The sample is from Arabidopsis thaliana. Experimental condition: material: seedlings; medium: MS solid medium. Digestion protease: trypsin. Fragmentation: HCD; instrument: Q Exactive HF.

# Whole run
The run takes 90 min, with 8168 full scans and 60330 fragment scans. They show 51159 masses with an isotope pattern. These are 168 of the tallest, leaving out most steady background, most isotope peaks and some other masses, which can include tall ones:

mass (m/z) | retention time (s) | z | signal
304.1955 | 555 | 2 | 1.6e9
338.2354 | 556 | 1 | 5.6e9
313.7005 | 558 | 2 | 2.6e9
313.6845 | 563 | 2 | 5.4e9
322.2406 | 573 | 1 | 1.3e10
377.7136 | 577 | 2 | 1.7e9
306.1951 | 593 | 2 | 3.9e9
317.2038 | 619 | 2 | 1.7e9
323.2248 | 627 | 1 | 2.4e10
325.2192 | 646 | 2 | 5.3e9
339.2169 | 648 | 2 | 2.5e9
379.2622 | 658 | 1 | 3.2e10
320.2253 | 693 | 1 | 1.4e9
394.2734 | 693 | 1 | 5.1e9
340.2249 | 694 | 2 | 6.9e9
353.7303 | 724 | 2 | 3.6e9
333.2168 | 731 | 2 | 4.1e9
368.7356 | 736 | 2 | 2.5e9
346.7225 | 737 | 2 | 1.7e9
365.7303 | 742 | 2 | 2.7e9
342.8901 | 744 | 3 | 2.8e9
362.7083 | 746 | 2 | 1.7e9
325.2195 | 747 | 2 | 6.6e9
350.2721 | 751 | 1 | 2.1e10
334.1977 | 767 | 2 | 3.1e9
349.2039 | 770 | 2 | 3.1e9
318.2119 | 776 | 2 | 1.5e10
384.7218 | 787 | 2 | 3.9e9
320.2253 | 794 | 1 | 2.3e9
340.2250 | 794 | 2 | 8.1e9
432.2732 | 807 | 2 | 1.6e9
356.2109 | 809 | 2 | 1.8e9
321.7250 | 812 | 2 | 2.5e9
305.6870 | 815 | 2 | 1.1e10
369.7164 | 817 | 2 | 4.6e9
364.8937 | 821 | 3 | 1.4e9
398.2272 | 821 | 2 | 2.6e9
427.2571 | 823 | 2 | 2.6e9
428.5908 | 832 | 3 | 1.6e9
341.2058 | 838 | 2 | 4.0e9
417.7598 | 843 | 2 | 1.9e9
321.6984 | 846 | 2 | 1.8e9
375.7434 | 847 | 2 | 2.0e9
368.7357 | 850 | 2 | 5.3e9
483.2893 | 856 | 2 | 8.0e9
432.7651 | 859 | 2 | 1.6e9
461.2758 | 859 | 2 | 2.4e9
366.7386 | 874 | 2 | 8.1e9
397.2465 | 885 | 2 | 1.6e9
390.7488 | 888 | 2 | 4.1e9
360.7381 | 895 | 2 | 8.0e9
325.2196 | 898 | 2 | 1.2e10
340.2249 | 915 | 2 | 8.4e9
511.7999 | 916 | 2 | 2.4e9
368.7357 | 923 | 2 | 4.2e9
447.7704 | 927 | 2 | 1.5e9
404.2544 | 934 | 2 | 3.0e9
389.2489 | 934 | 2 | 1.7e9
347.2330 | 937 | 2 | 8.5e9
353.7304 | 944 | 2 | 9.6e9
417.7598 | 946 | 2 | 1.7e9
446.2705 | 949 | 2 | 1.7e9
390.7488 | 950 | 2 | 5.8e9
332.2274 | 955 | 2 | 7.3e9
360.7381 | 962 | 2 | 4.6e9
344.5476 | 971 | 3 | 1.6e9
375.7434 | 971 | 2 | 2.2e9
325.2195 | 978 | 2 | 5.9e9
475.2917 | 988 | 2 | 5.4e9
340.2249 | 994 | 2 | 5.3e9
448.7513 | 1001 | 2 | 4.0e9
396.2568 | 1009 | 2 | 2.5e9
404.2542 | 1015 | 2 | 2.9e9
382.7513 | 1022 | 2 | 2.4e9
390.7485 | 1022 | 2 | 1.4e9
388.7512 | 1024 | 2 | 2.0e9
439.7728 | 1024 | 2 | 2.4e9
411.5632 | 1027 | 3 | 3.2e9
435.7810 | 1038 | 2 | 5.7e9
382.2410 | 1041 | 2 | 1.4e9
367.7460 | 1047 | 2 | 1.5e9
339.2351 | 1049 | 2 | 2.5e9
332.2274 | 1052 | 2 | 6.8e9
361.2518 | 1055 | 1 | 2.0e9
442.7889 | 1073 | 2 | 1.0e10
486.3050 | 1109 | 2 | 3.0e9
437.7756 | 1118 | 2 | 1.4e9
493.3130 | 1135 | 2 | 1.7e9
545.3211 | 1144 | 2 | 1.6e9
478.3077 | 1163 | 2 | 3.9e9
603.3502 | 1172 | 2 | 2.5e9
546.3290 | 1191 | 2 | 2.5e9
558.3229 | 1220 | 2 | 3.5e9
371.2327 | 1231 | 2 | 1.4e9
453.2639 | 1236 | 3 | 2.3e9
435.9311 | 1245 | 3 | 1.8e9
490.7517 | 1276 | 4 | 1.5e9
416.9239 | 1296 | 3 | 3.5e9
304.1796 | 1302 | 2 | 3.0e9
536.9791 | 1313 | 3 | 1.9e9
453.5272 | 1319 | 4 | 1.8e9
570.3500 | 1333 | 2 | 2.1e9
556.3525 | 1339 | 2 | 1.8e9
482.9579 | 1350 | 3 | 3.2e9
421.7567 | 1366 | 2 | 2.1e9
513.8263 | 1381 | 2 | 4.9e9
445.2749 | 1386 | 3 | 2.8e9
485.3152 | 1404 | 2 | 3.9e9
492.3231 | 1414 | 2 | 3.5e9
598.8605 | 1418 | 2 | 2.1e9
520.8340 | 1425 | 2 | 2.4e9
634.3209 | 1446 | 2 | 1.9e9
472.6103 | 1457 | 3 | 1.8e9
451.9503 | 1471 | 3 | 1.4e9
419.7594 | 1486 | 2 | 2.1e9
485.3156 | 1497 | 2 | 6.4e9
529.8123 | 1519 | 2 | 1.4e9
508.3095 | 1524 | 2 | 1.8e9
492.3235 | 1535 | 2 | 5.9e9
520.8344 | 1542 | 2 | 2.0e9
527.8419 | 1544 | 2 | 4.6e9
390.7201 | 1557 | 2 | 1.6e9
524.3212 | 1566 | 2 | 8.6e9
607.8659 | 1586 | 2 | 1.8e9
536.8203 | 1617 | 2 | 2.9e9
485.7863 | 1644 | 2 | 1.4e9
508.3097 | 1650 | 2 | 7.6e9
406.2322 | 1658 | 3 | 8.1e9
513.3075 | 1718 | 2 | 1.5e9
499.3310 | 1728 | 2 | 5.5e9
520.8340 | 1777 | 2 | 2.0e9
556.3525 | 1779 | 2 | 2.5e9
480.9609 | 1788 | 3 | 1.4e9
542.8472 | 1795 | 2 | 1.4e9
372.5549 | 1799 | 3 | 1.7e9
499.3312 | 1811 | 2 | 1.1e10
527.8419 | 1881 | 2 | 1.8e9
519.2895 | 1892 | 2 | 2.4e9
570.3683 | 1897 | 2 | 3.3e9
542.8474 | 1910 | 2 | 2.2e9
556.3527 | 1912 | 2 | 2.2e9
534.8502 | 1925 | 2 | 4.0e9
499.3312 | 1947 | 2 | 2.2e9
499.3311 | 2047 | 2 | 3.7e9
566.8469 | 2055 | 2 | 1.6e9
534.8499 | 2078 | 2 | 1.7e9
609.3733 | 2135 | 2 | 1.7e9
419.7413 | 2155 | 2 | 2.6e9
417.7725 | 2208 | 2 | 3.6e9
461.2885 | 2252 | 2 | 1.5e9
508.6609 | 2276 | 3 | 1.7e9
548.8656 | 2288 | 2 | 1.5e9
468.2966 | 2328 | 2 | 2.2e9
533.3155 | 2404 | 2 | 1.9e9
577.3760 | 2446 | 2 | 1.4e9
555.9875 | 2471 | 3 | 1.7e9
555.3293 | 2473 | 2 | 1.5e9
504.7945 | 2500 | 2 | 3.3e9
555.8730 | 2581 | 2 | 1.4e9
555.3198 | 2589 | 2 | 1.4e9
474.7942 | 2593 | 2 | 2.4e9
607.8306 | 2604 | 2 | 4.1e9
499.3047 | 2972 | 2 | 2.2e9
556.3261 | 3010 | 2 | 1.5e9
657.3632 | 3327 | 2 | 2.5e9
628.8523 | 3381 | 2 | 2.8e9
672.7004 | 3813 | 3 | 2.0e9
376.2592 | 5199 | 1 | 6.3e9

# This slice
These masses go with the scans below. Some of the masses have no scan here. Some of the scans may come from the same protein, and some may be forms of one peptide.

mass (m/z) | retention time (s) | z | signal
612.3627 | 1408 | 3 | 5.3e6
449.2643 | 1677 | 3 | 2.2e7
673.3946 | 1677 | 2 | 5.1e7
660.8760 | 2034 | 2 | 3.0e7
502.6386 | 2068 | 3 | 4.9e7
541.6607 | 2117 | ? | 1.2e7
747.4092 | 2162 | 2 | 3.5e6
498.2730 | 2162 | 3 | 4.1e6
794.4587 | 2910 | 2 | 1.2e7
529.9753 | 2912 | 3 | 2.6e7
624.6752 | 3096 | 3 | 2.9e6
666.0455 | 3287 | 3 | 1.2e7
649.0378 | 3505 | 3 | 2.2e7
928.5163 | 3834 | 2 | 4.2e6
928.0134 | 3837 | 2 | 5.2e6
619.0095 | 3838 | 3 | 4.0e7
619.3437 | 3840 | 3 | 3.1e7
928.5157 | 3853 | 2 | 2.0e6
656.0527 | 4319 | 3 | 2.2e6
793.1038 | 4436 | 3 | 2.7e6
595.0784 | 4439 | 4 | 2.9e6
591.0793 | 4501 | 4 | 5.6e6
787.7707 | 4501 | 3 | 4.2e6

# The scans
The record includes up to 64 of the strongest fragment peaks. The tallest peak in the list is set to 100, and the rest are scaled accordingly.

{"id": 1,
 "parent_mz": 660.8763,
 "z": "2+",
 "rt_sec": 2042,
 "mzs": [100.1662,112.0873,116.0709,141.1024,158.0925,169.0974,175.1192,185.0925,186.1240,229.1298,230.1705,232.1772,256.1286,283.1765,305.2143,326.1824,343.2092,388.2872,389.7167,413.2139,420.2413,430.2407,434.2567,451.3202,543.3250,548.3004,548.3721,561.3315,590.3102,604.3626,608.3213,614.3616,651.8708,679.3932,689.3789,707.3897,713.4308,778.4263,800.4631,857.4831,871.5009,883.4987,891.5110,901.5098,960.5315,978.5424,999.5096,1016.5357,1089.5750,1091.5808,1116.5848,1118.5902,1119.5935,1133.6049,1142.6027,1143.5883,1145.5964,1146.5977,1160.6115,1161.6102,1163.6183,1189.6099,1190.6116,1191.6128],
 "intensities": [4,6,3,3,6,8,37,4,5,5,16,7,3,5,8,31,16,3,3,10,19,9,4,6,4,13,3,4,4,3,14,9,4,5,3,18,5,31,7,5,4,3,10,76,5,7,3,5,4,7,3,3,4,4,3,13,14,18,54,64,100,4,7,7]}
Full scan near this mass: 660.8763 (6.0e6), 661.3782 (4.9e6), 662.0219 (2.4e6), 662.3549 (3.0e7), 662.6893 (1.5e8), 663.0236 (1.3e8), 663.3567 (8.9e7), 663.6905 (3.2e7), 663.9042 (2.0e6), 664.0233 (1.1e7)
Call: [TMTpro]-DTSVALSPAR
Conf.: high
Protein: 22.0 kDa heat shock protein (HSP22.0, Q38806)
Labelled peaks: 112.0873: R-NH3 immonium, 141.1024: int(PA-CO), 158.0925: y1-NH3, 169.0974: int(PA), 175.1192: y1, 185.0925: int(SP), 229.1298: y2-NH3, 256.1286: int(SPA), 305.2143: tag ion, 326.1824: y3-NH3, 343.2092: y3, 413.2139: y4-NH3, 420.2413: b1, 430.2407: y4, 543.3250: y5, 590.3102: b3-H2O, 608.3213: b3, 614.3616: y6, 651.8708: p-H2O^2, 679.3932: a4, 689.3789: b4-H2O, 707.3897: b4, 713.4308: y7, 778.4263: b5, 800.4631: y8, 883.4987: y9-H2O, 891.5110: b6, 901.5098: y9, 960.5315: b7-H2O, 978.5424: b7

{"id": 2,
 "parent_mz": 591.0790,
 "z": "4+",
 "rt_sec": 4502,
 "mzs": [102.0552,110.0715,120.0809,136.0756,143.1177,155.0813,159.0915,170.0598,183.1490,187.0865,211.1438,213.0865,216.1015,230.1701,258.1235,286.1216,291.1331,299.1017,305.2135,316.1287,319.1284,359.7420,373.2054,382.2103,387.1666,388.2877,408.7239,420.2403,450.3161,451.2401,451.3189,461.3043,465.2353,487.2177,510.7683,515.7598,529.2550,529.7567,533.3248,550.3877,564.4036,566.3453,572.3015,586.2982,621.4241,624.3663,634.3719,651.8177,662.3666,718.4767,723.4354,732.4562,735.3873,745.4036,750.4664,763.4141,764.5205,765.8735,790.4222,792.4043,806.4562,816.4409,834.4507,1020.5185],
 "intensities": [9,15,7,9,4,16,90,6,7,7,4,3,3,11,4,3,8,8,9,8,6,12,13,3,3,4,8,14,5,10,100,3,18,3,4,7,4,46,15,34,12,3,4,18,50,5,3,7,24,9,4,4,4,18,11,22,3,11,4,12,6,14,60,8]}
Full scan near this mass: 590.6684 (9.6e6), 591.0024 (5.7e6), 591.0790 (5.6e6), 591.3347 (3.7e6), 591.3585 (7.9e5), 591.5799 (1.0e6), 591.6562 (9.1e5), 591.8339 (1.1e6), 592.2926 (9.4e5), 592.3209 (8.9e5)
Call: [TMTpro]-ETAEGHEIMLDIPGLK[TMTpro]
Conf.: high
Protein: 22.0 kDa heat shock protein (HSP22.0, Q38806)
Labelled peaks: 102.0552: E immonium, 110.0715: H immonium, 305.2135: tag ion, 359.7420: y4^2, 451.3189: y1, 465.2353: b6^2, 529.7567: b7^2, 564.4036: y2, 586.2982: b8^2, 621.4241: y3, 651.8177: b9^2, 718.4767: y4, 735.3873: b4, 765.8735: b11^2, 792.4043: b5
Probable co-eluting peptide: [TMTpro]-DIETAWEAVK[TMTpro] (3+, m/z 590.67): 533.3248: b2, 550.3877: y2, 662.3666: b3, 750.4664: y4, 763.4141: b4, 834.4507: b5

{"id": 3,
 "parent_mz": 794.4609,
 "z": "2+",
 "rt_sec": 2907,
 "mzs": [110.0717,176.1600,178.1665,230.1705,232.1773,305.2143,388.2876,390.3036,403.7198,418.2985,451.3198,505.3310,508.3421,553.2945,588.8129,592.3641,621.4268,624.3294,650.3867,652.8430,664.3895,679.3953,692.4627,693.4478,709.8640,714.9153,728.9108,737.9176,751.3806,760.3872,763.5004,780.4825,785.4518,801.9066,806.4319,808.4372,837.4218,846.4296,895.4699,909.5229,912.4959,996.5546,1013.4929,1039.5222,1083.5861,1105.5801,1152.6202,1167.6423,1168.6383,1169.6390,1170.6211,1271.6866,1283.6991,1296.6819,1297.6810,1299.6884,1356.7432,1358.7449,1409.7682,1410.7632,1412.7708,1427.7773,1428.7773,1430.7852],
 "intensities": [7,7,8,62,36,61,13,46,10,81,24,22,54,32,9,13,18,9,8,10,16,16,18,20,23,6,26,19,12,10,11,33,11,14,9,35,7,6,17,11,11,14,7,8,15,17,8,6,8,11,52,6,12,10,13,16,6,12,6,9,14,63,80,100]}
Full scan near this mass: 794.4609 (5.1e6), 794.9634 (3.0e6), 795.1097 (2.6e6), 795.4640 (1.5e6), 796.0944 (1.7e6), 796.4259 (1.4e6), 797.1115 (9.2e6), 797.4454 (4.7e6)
Call: [TMTpro]-ISSSESK[TMTpro]EL
Conf.: high
Protein: 22.0 kDa heat shock protein (HSP22.0, Q38806)
Labelled peaks: 305.2143: tag ion, 390.3036: a1, 418.2985: b1, 505.3310: b2, 592.3641: b3, 664.3895: b7^2, 679.3953: b4, 693.4478: y3, 728.9108: b8^2, 780.4825: y4, 785.4518: p-H2O^2, 808.4372: b5, 895.4699: b6, 909.5229: y5, 996.5546: y6, 1083.5861: y7, 1170.6211: y8
Probable co-eluting peptide: [TMTpro]-ERTDALDAAGNTTAAIGK[TMTpro] (3+, m/z 795.11): 451.3198: y1, 508.3421: y2, 621.4268: y3, 692.4627: y4, 763.5004: y5, 806.4319: b4, 1105.5801: b7

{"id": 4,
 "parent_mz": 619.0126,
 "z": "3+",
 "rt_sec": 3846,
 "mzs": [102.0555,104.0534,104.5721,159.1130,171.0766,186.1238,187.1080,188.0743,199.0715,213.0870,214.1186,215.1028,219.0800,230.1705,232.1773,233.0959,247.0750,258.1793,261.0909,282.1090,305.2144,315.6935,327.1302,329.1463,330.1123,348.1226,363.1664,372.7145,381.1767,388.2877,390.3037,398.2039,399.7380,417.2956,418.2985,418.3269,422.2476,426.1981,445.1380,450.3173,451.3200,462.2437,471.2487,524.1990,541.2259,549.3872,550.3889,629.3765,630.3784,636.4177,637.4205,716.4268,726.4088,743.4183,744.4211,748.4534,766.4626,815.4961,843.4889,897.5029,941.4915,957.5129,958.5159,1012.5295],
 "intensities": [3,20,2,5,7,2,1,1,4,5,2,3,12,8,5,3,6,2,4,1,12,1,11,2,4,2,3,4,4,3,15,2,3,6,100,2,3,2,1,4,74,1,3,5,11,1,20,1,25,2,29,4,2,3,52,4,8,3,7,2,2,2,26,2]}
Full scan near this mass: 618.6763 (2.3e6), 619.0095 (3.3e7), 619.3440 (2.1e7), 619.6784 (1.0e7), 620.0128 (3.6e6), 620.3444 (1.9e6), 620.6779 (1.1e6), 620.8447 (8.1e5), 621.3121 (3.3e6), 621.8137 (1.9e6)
Call: [TMTpro]-LPDNVDMESVK[TMTpro]
Conf.: high
Protein: 22.0 kDa heat shock protein (HSP22.0, Q38806)
Labelled peaks: 102.0555: E immonium, 104.0534: M immonium, 159.1130: int(SV-CO), 186.1238: int(NV-CO), 187.1080: int(SV), 213.0870: int(PD), 214.1186: int(NV), 215.1028: int(VD), 219.0800: int(DM-CO), 233.0959: int(ME-CO), 247.0750: int(DM), 261.0909: int(ME), 305.2144: tag ion, 327.1302: int(PDN), 329.1463: int(DNV), 330.1123: int(MES-H2O), 348.1226: int(MES), 390.3037: a1, 418.2985: b1, 426.1981: int(PDNV), 451.3200: y1, 541.2259: int(PDNVD), 550.3889: y2, 630.3784: b3, 637.4205: y3, 716.4268: a4, 726.4088: b4-H2O, 744.4211: b4, 748.4534: y4-H2O, 766.4626: y4, 815.4961: a5, 843.4889: b5, 897.5029: y5, 941.4915: b6-NH3, 958.5159: b6, 1012.5295: y6

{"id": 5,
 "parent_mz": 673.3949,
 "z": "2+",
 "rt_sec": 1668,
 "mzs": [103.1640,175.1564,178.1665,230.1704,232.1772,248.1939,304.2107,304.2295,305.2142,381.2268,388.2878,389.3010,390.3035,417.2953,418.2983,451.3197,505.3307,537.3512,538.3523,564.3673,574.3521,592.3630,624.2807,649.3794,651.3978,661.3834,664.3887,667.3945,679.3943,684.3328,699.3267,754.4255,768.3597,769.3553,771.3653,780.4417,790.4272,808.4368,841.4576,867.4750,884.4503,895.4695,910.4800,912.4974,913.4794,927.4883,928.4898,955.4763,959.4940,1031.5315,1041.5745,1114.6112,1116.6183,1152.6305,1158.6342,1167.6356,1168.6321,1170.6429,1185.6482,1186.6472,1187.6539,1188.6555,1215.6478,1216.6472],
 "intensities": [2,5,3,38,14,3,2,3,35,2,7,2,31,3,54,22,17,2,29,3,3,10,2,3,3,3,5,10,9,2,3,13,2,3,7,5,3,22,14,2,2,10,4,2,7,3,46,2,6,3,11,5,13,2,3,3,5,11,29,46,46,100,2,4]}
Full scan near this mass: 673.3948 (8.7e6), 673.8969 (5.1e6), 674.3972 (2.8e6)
Relative to scan 3, this peptide measures about 242.13 Da lighter. Recurring here: scan 3's b1, b2, b3, b4, b5 and b6. Moved by the same mass: that scan's y3 to 451.3197 (y1 here), y4 to 538.3523 (y2 here), y5 to 667.3945 (y3 here), y6 to 754.4255 (y4 here), y7 to 841.4576 (y5 here).
Call: [TMTpro]-ISSSESK[TMTpro]
Conf.: fairly high
Protein: 22.0 kDa heat shock protein (HSP22.0, Q38806)
Labelled peaks: 305.2142: tag ion, 390.3035: a1, 418.2983: b1, 451.3197: y1, 505.3307: b2, 538.3523: y2, 564.3673: a3, 574.3521: b3-H2O, 592.3630: b3, 649.3794: y3-H2O, 651.3978: a4, 661.3834: b4-H2O, 664.3887: p-H2O^2, 667.3945: y3, 679.3943: b4, 754.4255: y4, 780.4417: a5, 790.4272: b5-H2O, 808.4368: b5, 841.4576: y5, 867.4750: a6, 895.4695: b6, 910.4800: y6-H2O, 928.4898: y6

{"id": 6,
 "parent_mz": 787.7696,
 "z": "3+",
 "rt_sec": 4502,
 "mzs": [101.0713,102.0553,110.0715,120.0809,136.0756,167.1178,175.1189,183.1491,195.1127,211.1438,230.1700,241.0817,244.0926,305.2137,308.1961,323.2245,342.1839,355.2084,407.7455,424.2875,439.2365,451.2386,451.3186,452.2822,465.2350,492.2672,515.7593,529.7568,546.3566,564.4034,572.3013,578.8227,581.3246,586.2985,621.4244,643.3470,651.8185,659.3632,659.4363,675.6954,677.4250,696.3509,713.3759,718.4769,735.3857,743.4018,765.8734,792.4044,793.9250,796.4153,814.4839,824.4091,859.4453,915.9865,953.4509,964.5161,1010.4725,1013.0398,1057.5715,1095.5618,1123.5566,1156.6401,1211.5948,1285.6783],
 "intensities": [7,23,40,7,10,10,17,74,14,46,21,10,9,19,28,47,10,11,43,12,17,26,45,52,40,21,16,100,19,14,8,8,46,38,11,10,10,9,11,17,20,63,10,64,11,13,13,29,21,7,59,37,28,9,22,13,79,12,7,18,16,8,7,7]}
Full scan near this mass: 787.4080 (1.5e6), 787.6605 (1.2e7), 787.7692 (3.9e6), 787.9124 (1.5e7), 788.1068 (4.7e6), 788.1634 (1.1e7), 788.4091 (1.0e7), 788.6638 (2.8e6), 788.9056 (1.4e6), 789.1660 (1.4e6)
The same neutral mass as scan 2, at another charge and at about the same time. The peaks in common include scan 2's b7^2, b8^2, b9^2, b11^2, y1, y2, y3 and y4.
Call: [TMTpro]-ETAEGHEIMLDIPGLK[TMTpro]
Conf.: high
Protein: 22.0 kDa heat shock protein (HSP22.0, Q38806)
Labelled peaks: 102.0553: E immonium, 110.0715: H immonium, 305.2137: tag ion, 451.3186: y1, 465.2350: b6^2, 529.7568: b7^2, 564.4034: y2, 586.2985: b8^2, 621.4244: y3, 651.8185: b9^2, 718.4769: y4, 735.3857: b4, 765.8734: b11^2, 792.4044: b5

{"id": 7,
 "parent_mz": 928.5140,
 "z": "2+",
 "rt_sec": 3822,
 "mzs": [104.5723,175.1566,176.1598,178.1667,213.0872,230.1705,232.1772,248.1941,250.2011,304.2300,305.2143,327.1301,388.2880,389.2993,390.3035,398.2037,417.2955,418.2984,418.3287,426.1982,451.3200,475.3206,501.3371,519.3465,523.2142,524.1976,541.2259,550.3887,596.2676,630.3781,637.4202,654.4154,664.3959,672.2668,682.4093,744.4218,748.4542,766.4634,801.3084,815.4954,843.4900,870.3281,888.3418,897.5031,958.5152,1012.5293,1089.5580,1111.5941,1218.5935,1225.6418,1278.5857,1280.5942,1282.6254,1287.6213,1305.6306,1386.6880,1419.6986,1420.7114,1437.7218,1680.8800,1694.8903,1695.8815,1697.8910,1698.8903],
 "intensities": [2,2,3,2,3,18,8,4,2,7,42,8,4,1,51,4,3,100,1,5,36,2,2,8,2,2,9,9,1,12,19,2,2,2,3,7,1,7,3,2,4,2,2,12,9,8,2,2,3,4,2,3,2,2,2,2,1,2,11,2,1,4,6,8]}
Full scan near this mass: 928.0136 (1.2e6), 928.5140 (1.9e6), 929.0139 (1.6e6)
Call: [TMTpro]-LPDNVDMESVK[TMTpro] with an M+1 precursor
Conf.: high
Protein: 22.0 kDa heat shock protein (HSP22.0, Q38806)
Labelled peaks: 213.0872: int(PD), 305.2143: tag ion, 327.1301: int(PDN), 390.3035: a1, 418.2984: b1, 426.1982: int(PDNV), 451.3200: y1, 541.2259: int(PDNVD), 550.3887: y2, 630.3781: b3, 637.4202: y3, 672.2668: int(PDNVDM), 744.4218: b4, 748.4542: y4-H2O, 766.4634: y4, 815.4954: a5, 843.4900: b5, 897.5031: y5, 958.5152: b6, 1012.5293: y6, 1089.5580: b7, 1111.5941: y7, 1218.5935: b8, 1225.6418: y8, 1287.6213: b9-H2O, 1305.6306: b9, 1386.6880: b10-H2O, 1419.6986: y10-H2O, 1420.7114: y10-H2O M+1, 1437.7218: y10

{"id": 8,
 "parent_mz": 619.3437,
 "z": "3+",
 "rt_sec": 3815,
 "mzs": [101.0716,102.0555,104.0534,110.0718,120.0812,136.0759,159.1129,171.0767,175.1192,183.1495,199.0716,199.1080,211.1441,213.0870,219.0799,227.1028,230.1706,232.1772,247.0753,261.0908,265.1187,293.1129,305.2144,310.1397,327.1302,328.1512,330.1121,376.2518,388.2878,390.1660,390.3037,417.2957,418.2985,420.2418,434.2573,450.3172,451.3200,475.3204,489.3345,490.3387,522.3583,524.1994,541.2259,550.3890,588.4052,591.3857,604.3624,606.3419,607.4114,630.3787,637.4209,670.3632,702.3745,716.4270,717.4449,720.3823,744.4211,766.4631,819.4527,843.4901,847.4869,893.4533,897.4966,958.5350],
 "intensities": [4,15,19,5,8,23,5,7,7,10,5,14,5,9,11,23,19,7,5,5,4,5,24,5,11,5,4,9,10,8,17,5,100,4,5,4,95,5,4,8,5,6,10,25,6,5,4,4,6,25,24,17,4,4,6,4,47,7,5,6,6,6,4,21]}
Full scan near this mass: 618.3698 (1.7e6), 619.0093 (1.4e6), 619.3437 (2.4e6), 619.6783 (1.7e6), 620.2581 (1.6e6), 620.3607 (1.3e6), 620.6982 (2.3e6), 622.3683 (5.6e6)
Call: [TMTpro]-LPDNVDMESVK[TMTpro] with an M+1 precursor
Conf.: high
Protein: 22.0 kDa heat shock protein (HSP22.0, Q38806)
Labelled peaks: 102.0555: E immonium, 104.0534: M immonium, 213.0870: int(PD), 219.0799: int(DM-CO), 247.0753: int(DM), 261.0908: int(ME), 305.2144: tag ion, 327.1302: int(PDN), 390.3037: a1, 418.2985: b1, 451.3200: y1, 541.2259: int(PDNVD), 550.3890: y2, 630.3787: b3, 637.4209: y3, 716.4270: a4, 744.4211: b4, 766.4631: y4, 843.4901: b5, 897.4966: y5

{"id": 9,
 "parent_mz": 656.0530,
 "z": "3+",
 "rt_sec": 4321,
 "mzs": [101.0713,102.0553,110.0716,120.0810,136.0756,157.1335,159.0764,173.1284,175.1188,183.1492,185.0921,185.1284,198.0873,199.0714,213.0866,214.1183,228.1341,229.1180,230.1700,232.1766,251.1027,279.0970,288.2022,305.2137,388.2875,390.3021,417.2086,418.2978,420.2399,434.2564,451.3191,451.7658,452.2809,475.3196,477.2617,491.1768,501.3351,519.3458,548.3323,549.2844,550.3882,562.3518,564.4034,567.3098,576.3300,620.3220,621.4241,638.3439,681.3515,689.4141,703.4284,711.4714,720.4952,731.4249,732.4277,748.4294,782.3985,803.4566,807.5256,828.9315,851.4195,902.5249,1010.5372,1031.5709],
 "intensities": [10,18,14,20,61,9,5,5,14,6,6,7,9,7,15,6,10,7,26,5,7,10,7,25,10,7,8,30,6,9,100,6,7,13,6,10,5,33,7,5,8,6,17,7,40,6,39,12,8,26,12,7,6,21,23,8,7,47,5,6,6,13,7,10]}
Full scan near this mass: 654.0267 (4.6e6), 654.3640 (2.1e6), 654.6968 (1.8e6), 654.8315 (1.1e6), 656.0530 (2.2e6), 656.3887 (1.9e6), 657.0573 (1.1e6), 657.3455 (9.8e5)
Call: [TMTpro]-DGVLNVEQSVGIK[TMTpro]
Conf.: high
Protein: Protein HIRA (HIRA, Q9LXN4)
Labelled peaks: 101.0713: Q immonium, 102.0553: E immonium, 305.2137: tag ion, 420.2399: b1, 451.3191: y1, 477.2617: b2, 548.3323: a3, 564.4034: y2, 576.3300: b3, 621.4241: y3, 689.4141: b4, 720.4952: y4, 803.4566: b5, 807.5256: y5, 902.5249: b6, 1031.5709: b7

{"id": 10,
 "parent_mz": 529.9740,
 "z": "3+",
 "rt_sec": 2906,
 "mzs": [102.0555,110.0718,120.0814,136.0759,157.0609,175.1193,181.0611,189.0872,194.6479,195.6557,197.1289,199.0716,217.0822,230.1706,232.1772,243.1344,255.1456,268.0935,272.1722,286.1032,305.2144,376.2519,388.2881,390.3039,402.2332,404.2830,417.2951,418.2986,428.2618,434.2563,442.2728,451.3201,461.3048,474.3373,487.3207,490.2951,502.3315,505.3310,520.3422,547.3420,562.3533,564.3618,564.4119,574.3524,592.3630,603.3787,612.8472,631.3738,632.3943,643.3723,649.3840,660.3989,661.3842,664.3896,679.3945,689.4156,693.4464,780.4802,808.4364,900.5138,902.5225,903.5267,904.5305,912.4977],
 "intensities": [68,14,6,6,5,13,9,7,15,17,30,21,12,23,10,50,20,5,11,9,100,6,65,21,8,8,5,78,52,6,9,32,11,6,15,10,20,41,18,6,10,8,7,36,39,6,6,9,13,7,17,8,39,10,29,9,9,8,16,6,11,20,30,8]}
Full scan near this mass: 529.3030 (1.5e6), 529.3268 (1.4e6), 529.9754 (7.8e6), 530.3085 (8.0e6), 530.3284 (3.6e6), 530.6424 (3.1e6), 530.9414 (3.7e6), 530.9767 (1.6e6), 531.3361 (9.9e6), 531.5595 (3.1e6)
Same neutral mass as scan 3, in a different charge state and at about the same time. Shared peaks include scan 3's b1, b2, b3, b4, b5, b7^2, y3 and y4.
Call: [TMTpro]-ISSSESK[TMTpro]EL
Conf.: high
Protein: 22.0 kDa heat shock protein (HSP22.0, Q38806)
Labelled peaks: 102.0555: E immonium, 243.1344: y2-H2O, 305.2144: tag ion, 390.3039: a1, 418.2986: b1, 487.3207: b2-H2O, 505.3310: b2, 574.3524: b3-H2O, 592.3630: b3, 631.3738: int(ESK[TMTpro]-H2O), 649.3840: int(ESK[TMTpro]), 661.3842: b4-H2O, 664.3896: b7^2, 679.3945: b4, 693.4464: y3, 780.4802: y4, 808.4364: b5

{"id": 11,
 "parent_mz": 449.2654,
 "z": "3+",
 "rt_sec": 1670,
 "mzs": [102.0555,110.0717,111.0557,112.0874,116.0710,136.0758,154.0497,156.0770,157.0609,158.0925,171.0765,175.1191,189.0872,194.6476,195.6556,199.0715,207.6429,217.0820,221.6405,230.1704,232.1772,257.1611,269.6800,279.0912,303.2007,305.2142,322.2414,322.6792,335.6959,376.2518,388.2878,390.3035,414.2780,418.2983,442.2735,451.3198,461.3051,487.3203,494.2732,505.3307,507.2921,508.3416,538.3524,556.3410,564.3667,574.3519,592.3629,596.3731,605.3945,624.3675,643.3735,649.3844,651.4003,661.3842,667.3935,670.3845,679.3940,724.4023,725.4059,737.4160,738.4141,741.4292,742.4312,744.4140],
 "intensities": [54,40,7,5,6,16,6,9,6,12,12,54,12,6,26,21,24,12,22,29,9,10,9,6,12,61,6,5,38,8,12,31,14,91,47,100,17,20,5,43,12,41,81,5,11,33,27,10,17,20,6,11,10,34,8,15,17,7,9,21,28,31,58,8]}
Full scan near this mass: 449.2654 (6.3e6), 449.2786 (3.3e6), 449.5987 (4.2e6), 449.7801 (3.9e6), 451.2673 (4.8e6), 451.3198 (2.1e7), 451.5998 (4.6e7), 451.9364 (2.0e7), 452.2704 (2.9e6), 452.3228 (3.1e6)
Same neutral mass as scan 5, in a different charge state and at about the same time. Recurring here: scan 5's b1, b2, b3, b4, y1, y2 and y3.
Call: [TMTpro]-ISSSESK[TMTpro]
Conf.: fairly high
Protein: 22.0 kDa heat shock protein (HSP22.0, Q38806)
Labelled peaks: 102.0555: E immonium, 269.6800: y2^2, 305.2142: tag ion, 390.3035: a1, 418.2983: b1, 451.3198: y1, 487.3203: b2-H2O, 505.3307: b2, 538.3524: y2, 564.3667: a3, 574.3519: b3-H2O, 592.3629: b3, 649.3844: y3-H2O, 651.4003: a4, 661.3842: b4-H2O, 667.3935: y3, 679.3940: b4

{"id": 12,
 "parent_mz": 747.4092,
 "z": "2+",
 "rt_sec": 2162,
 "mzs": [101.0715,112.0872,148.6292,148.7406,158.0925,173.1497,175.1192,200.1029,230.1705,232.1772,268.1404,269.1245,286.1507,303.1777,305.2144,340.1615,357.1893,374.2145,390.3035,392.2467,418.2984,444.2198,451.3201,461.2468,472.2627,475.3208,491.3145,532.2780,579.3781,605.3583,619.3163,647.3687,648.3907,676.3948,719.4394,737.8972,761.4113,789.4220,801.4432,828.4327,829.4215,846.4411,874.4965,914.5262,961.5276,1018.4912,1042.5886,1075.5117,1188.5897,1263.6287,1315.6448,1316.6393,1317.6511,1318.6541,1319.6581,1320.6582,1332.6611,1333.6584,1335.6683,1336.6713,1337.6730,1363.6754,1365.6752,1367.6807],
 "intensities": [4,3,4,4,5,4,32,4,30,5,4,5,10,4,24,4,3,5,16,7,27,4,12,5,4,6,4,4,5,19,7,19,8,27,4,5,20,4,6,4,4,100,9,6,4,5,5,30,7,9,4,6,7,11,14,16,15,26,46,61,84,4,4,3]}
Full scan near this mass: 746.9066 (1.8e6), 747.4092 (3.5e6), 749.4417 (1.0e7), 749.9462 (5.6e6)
Call: [TMTpro]-LGGDGGISASAQR with an M+1 precursor
Conf.: high
Protein: Eukaryotic translation initiation factor 3 subunit C (C24_LOCUS15876, A0A5S9XLD4)
Labelled peaks: 101.0715: Q immonium, 112.0872: R-NH3 immonium, 158.0925: y1-NH3, 175.1192: y1, 286.1507: y2-NH3, 303.1777: y2, 305.2144: tag ion, 357.1893: y3-NH3, 374.2145: y3, 390.3035: a1, 418.2984: b1, 444.2198: y4-NH3, 461.2468: y4, 475.3208: b2, 619.3163: y6, 647.3687: b4, 737.8972: p-H2O^2, 761.4113: b6, 789.4220: y8, 828.4327: y9-H2O, 829.4215: y9-NH3, 846.4411: y9, 874.4965: b7, 961.5276: b8, 1018.4912: y11, 1075.5117: y12

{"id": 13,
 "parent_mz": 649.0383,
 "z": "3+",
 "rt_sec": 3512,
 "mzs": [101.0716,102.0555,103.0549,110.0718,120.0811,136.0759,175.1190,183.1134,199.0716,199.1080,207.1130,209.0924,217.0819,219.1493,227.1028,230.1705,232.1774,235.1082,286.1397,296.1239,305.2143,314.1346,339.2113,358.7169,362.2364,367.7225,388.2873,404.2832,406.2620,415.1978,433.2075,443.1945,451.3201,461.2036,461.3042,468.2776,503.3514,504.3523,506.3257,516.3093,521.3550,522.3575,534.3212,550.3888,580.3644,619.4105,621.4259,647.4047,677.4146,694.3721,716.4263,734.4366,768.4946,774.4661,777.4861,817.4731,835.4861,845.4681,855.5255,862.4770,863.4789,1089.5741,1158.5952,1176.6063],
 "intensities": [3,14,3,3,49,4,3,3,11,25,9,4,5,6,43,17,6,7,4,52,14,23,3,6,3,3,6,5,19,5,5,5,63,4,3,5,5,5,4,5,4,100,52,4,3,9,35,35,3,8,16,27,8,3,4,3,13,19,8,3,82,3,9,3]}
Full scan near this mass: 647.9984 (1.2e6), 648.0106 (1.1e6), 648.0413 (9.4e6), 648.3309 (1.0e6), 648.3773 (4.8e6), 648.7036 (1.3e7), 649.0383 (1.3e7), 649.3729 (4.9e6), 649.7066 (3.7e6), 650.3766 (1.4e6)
Call: [TMTpro]-TQISEPESFVAK[TMTpro] with an M+1 precursor
Conf.: high
Protein: Dehydrin ERD10 (ERD10, P42759)
Labelled peaks: 101.0716: Q immonium, 102.0555: E immonium, 120.0811: F immonium, 199.0716: int(SE-H2O), 199.1080: int(EP-CO), 207.1130: int(SF-CO), 209.0924: int(EP-H2O), 217.0819: int(SE), 227.1028: int(EP), 235.1082: int(SF), 296.1239: int(SEP-H2O), 305.2143: tag ion, 314.1346: int(SEP), 406.2620: b1, 451.3201: y1, 461.2036: int(PESF), 506.3257: a2, 516.3093: b2-H2O, 522.3575: y2, 534.3212: b2, 619.4105: a3, 621.4259: y3, 647.4047: b3, 716.4263: b4-H2O, 734.4366: b4, 768.4946: y4, 835.4861: a5, 845.4681: b5-H2O, 855.5255: y5, 863.4789: b5, 1089.5741: b7, 1158.5952: b8-H2O, 1176.6063: b8

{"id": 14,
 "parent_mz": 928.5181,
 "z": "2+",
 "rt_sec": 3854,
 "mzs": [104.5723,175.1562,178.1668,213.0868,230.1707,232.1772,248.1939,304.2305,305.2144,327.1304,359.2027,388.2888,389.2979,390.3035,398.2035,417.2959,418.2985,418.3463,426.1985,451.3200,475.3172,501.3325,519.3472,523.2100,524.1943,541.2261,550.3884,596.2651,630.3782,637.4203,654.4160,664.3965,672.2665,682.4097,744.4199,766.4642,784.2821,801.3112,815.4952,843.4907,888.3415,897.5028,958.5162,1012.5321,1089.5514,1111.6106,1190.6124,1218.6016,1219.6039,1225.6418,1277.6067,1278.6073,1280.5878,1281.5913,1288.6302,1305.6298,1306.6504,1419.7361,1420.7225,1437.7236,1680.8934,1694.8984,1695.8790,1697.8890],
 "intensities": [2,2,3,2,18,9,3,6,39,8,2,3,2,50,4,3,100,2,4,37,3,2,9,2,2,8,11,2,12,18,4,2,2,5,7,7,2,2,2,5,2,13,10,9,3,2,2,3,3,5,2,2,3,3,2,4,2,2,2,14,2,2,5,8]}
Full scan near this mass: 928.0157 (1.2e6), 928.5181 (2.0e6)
Call: [TMTpro]-LPDNVDMESVK[TMTpro] with an M+1 precursor
Conf.: high
Protein: 22.0 kDa heat shock protein (HSP22.0, Q38806)
Labelled peaks: 213.0868: int(PD), 305.2144: tag ion, 327.1304: int(PDN), 390.3035: a1, 418.2985: b1, 426.1985: int(PDNV), 451.3200: y1, 541.2261: int(PDNVD), 550.3884: y2, 630.3782: b3, 637.4203: y3, 672.2665: int(PDNVDM), 744.4199: b4, 766.4642: y4, 815.4952: a5, 843.4907: b5, 897.5028: y5, 958.5162: b6, 1012.5321: y6, 1089.5514: b7, 1190.6124: a8, 1218.6016: b8, 1219.6039: b8 M+1, 1225.6418: y8, 1305.6298: b9, 1437.7236: y10

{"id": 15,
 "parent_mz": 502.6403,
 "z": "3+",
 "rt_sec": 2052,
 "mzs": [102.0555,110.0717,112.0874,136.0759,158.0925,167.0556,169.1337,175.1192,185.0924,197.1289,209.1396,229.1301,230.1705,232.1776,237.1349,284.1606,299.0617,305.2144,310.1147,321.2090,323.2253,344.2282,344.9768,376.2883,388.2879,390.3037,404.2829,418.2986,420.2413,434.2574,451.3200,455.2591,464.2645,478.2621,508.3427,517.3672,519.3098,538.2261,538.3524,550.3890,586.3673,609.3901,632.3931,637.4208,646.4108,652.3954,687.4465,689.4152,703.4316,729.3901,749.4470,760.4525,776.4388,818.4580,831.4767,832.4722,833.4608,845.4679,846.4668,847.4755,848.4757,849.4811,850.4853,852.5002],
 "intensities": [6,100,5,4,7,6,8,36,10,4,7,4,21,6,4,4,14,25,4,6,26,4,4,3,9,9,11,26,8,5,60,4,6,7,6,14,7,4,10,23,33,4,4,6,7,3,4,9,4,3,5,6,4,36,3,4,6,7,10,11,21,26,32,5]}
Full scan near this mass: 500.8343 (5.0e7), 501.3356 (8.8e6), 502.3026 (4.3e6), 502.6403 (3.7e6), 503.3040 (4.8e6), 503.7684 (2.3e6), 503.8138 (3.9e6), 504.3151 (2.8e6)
Call: [TMTpro]-IVEGDHVK[TMTpro] with an M+1 precursor
Conf.: high
Protein: Dehydrin ERD10 (ERD10, P42759)
Labelled peaks: 102.0555: E immonium, 110.0717: H immonium, 305.2144: tag ion, 310.1147: int(GDH), 344.2282: y3^2, 390.3037: a1, 418.2986: b1, 451.3200: y1, 478.2621: b6^2, 517.3672: b2, 550.3890: y2, 646.4108: b3, 687.4465: y3, 703.4316: b4, 818.4580: b5

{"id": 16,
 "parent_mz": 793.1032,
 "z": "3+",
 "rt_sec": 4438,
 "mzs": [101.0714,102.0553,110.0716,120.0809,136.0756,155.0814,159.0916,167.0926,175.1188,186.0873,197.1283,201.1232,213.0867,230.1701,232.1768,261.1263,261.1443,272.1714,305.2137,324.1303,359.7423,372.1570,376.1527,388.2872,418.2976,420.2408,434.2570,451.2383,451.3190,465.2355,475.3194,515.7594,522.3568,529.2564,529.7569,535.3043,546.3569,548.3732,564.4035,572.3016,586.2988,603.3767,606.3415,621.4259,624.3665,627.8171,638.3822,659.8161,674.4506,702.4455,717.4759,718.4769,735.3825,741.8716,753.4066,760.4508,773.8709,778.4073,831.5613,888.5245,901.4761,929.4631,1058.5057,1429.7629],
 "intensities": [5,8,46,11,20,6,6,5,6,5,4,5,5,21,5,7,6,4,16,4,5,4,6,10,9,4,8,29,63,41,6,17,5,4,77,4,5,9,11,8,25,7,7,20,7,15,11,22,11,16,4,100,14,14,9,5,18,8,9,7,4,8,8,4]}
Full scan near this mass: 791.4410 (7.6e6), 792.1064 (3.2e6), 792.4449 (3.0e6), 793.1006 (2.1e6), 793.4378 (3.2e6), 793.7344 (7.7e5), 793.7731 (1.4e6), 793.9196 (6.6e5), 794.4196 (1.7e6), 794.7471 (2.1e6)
Compared with scan 6, the neutral mass is about 16.00 Da heavier. Recurring here: scan 6's b4, b6^2, b7^2, b8^2, y1, y2, y3 and y4. Moved by the same mass, divided by the ion's charge: scan 6's b9^2 to 659.8161, b11^2 to 773.8709.
Call: [TMTpro]-ETAEGHEIM[Oxidation]LDIPGLK[TMTpro]
Conf.: high
Protein: 22.0 kDa heat shock protein (HSP22.0, Q38806)
Labelled peaks: 102.0553: E immonium, 110.0716: H immonium, 155.0814: int(PG), 261.1263: int(IM[Oxidation]), 305.2137: tag ion, 324.1303: int(EGH), 359.7423: y4^2, 376.1527: int(M[Oxidation]LD), 434.2570: b1, 451.3190: y1, 465.2355: b6^2, 529.7569: b7^2, 535.3043: b2, 564.4035: y2, 586.2988: b8^2, 606.3415: b3, 621.4259: y3, 659.8161: b9^2, 718.4769: y4, 735.3825: b4, 773.8709: b11^2, 831.5613: y5, 929.4631: b6, 1058.5057: b7

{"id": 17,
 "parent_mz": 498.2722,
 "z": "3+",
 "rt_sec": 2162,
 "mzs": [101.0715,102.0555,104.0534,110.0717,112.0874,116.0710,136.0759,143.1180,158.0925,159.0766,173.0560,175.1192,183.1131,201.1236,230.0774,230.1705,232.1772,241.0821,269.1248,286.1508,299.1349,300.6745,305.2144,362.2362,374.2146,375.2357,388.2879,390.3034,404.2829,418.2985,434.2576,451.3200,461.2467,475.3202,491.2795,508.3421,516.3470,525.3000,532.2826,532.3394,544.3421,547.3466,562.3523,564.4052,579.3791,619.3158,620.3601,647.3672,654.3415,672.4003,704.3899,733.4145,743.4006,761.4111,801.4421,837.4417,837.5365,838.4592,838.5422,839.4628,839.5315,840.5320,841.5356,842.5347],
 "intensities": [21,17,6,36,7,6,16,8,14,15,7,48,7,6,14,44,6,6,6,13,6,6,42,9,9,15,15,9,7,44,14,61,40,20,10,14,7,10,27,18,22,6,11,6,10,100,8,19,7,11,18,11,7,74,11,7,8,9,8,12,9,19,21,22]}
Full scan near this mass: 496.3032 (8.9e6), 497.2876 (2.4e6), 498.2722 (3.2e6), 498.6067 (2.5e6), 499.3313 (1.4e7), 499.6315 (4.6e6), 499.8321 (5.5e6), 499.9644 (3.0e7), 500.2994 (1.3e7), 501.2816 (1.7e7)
Call: [TMTpro]-LGGDGGISASAQR
Conf.: high
Protein: Eukaryotic translation initiation factor 3 subunit C (C24_LOCUS15876, A0A5S9XLD4)
Labelled peaks: 101.0715: Q immonium, 112.0874: R-NH3 immonium, 158.0925: y1-NH3, 159.0766: int(SA), 173.0560: int(GD), 175.1192: y1, 183.1131: int(IS-H2O), 201.1236: int(IS), 230.0774: int(GGD), 286.1508: y2-NH3, 305.2144: tag ion, 374.2146: y3, 390.3034: a1, 418.2985: b1, 461.2467: y4, 475.3202: b2, 532.2826: y5, 532.3394: b3, 619.3158: y6, 647.3672: b4, 704.3899: b5, 733.4145: a6, 743.4006: b6-H2O, 761.4111: b6

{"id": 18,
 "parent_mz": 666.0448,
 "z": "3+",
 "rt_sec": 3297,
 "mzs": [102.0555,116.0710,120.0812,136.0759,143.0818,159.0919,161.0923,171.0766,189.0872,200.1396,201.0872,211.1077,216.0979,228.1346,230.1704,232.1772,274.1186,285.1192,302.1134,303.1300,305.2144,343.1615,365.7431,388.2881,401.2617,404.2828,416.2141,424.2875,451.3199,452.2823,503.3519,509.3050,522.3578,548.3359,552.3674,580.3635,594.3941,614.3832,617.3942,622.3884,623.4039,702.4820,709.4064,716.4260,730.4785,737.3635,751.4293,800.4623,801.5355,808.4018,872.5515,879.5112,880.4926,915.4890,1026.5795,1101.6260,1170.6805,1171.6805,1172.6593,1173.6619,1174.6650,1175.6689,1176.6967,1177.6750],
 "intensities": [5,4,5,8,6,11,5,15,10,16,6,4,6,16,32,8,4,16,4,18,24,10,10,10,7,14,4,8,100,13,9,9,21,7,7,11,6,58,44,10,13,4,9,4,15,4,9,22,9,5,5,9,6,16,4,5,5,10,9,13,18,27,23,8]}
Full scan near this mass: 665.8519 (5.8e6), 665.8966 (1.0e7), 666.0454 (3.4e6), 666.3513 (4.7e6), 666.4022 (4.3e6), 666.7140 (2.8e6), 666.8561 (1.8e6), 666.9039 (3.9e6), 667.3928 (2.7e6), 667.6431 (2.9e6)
Call: [TMTpro]-VVNIAAEEDQTAK[TMTpro]
Conf.: high
Protein: 22.0 kDa heat shock protein (HSP22.0, Q38806)
Labelled peaks: 102.0555: E immonium, 305.2144: tag ion, 404.2828: b1, 451.3199: y1, 503.3519: b2, 522.3578: y2, 617.3942: b3, 623.4039: y3, 702.4820: a4, 730.4785: b4, 872.5515: b6

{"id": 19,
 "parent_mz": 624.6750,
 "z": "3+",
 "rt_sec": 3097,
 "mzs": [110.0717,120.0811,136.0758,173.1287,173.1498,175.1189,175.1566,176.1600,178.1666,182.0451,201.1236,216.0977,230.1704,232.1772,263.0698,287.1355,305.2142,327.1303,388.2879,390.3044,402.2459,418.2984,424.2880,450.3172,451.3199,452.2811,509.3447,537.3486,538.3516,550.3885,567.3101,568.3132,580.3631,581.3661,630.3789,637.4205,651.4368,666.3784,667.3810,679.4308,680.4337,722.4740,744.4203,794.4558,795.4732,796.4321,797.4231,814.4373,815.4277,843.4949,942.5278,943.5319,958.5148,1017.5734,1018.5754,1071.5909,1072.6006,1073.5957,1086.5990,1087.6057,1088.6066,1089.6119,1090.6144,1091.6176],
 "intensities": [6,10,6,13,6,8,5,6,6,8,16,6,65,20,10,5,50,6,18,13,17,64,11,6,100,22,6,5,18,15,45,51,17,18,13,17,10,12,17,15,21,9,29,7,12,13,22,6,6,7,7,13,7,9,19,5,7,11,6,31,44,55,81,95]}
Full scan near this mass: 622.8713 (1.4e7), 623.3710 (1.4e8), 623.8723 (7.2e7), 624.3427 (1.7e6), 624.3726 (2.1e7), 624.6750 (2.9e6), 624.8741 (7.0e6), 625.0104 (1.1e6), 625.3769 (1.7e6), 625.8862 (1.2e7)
Call: [TMTpro]-LPDNVDM[Oxidation]ESVK[TMTpro] with an M+1 precursor
Conf.: high
Protein: 22.0 kDa heat shock protein (HSP22.0, Q38806)
Labelled peaks: 305.2142: tag ion, 327.1303: int(PDN), 390.3044: a1, 418.2984: b1, 451.3199: y1, 550.3885: y2, 630.3789: b3, 637.4205: y3, 744.4203: b4, 843.4949: b5, 958.5148: b6

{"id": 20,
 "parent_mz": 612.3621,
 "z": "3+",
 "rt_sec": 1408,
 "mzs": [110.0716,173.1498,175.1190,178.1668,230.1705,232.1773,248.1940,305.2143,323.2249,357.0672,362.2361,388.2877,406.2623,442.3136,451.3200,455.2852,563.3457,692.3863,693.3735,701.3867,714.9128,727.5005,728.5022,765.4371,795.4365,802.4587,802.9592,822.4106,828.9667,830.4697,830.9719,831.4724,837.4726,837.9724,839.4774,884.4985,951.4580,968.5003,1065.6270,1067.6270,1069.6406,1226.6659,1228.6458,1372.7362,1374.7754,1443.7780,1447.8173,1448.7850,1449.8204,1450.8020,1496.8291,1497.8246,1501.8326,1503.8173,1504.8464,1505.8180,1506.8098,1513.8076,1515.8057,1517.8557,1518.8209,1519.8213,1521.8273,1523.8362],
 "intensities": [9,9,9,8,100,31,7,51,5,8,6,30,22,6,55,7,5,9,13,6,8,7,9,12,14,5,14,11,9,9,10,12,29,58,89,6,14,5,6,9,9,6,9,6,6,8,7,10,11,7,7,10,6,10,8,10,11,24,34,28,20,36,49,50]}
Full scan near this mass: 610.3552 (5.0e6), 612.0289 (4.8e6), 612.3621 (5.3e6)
Call: [TMTpro]-TTGEEEK[TMTpro]K[TMTpro] with an M+1 precursor
Conf.: medium
Protein: Dehydrin ERD10 (ERD10, P42759), if the peptide is right
Labelled peaks: 305.2143: tag ion, 406.2623: b1, 442.3136: y2^2, 451.3200: y1, 692.3863: b7^2, 693.3735: b4, 714.9128: y7^2, 822.4106: b5, 951.4580: b6

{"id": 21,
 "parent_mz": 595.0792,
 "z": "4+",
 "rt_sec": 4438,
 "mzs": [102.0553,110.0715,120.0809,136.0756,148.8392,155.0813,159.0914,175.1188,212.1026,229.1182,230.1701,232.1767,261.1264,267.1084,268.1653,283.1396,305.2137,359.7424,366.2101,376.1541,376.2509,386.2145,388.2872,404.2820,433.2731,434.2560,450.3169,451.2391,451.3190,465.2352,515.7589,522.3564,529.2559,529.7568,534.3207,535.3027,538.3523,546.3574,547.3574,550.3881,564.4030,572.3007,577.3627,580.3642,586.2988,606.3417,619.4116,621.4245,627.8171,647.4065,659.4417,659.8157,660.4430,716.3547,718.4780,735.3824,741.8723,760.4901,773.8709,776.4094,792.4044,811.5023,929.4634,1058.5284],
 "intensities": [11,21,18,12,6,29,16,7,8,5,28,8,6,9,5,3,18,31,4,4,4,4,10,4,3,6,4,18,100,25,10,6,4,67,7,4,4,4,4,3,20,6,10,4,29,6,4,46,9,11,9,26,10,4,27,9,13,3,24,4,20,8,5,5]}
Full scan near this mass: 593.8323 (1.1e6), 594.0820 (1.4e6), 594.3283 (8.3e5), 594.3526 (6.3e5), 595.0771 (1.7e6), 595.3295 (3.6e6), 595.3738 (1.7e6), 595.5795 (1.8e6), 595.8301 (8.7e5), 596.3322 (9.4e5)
Same neutral mass as scan 16, in a different charge state and at about the same time. The peaks in common include scan 16's b8^2, b9^2, b11^2, y1, y2, y3, y4 and y4^2.
Call: [TMTpro]-ETAEGHEIM[Oxidation]LDIPGLK[TMTpro]
Conf.: high
Protein: 22.0 kDa heat shock protein (HSP22.0, Q38806)
Labelled peaks: 102.0553: E immonium, 110.0715: H immonium, 155.0813: int(PG), 229.1182: int(LD), 261.1264: int(IM[Oxidation]), 267.1084: int(HE), 268.1653: int(IPG), 305.2137: tag ion, 359.7424: y4^2, 376.1541: int(M[Oxidation]LD), 434.2560: b1, 451.3190: y1, 465.2352: b6^2, 529.7568: b7^2, 535.3027: b2, 564.4030: y2, 586.2988: b8^2, 606.3417: b3, 621.4245: y3, 659.8157: b9^2, 716.3547: b10^2, 718.4780: y4, 735.3824: b4, 773.8709: b11^2, 792.4044: b5, 929.4634: b6

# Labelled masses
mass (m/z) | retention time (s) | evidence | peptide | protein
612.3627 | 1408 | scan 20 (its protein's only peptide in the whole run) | [TMTpro]-TTGEEEK[TMTpro]K[TMTpro] with an M+1 precursor (uncertain) | ERD10, if the peptide is right (rests on one peptide)
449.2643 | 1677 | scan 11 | [TMTpro]-ISSSESK[TMTpro] | HSP22.0
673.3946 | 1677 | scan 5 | [TMTpro]-ISSSESK[TMTpro] | HSP22.0
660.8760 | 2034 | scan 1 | [TMTpro]-DTSVALSPAR | HSP22.0
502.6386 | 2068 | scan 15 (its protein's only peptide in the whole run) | [TMTpro]-IVEGDHVK[TMTpro] with an M+1 precursor | ERD10 (rests on one peptide)
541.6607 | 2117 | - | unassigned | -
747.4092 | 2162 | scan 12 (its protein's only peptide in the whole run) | [TMTpro]-LGGDGGISASAQR with an M+1 precursor | Eukaryotic translation initiation factor 3 subunit C (A0A5S9XLD4) (rests on one peptide)
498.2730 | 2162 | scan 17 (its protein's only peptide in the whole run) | [TMTpro]-LGGDGGISASAQR | Eukaryotic translation initiation factor 3 subunit C (A0A5S9XLD4) (rests on one peptide)
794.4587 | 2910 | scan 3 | [TMTpro]-ISSSESK[TMTpro]EL | HSP22.0
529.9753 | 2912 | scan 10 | [TMTpro]-ISSSESK[TMTpro]EL | HSP22.0
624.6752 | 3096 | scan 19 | [TMTpro]-LPDNVDM[Oxidation]ESVK[TMTpro] with an M+1 precursor | HSP22.0
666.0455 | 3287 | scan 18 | [TMTpro]-VVNIAAEEDQTAK[TMTpro] | HSP22.0
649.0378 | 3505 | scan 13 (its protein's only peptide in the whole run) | [TMTpro]-TQISEPESFVAK[TMTpro] with an M+1 precursor | ERD10 (rests on one peptide)
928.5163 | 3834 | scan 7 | [TMTpro]-LPDNVDMESVK[TMTpro] with an M+1 precursor | HSP22.0
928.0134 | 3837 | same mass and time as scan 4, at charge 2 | [TMTpro]-LPDNVDMESVK[TMTpro] | HSP22.0
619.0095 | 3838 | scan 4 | [TMTpro]-LPDNVDMESVK[TMTpro] | HSP22.0
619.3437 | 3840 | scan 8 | [TMTpro]-LPDNVDMESVK[TMTpro] with an M+1 precursor | HSP22.0
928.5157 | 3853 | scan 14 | [TMTpro]-LPDNVDMESVK[TMTpro] with an M+1 precursor | HSP22.0
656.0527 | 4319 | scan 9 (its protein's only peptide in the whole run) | [TMTpro]-DGVLNVEQSVGIK[TMTpro] | HIRA (rests on one peptide)
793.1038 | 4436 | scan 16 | [TMTpro]-ETAEGHEIM[Oxidation]LDIPGLK[TMTpro] | HSP22.0
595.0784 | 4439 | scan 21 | [TMTpro]-ETAEGHEIM[Oxidation]LDIPGLK[TMTpro] | HSP22.0
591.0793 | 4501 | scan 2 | [TMTpro]-ETAEGHEIMLDIPGLK[TMTpro] | HSP22.0
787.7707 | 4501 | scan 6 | [TMTpro]-ETAEGHEIMLDIPGLK[TMTpro] | HSP22.0

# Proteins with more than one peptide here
- Scans 1, 2, 3, 4, 5, 6, 7, 8, 10, 11, 14, 16, 18, 19 and 21: 6 peptides of 22.0 kDa heat shock protein (HSP22.0, Q38806). These scans cover residues 63-72, 77-92, 139-149 and 174-195 of its 195 residues.
- Scans 13 and 15: 2 peptides of Dehydrin ERD10 (ERD10, P42759). These scans cover residues 58-69 and 130-137 of its 260 residues. Scan 20 may belong here too.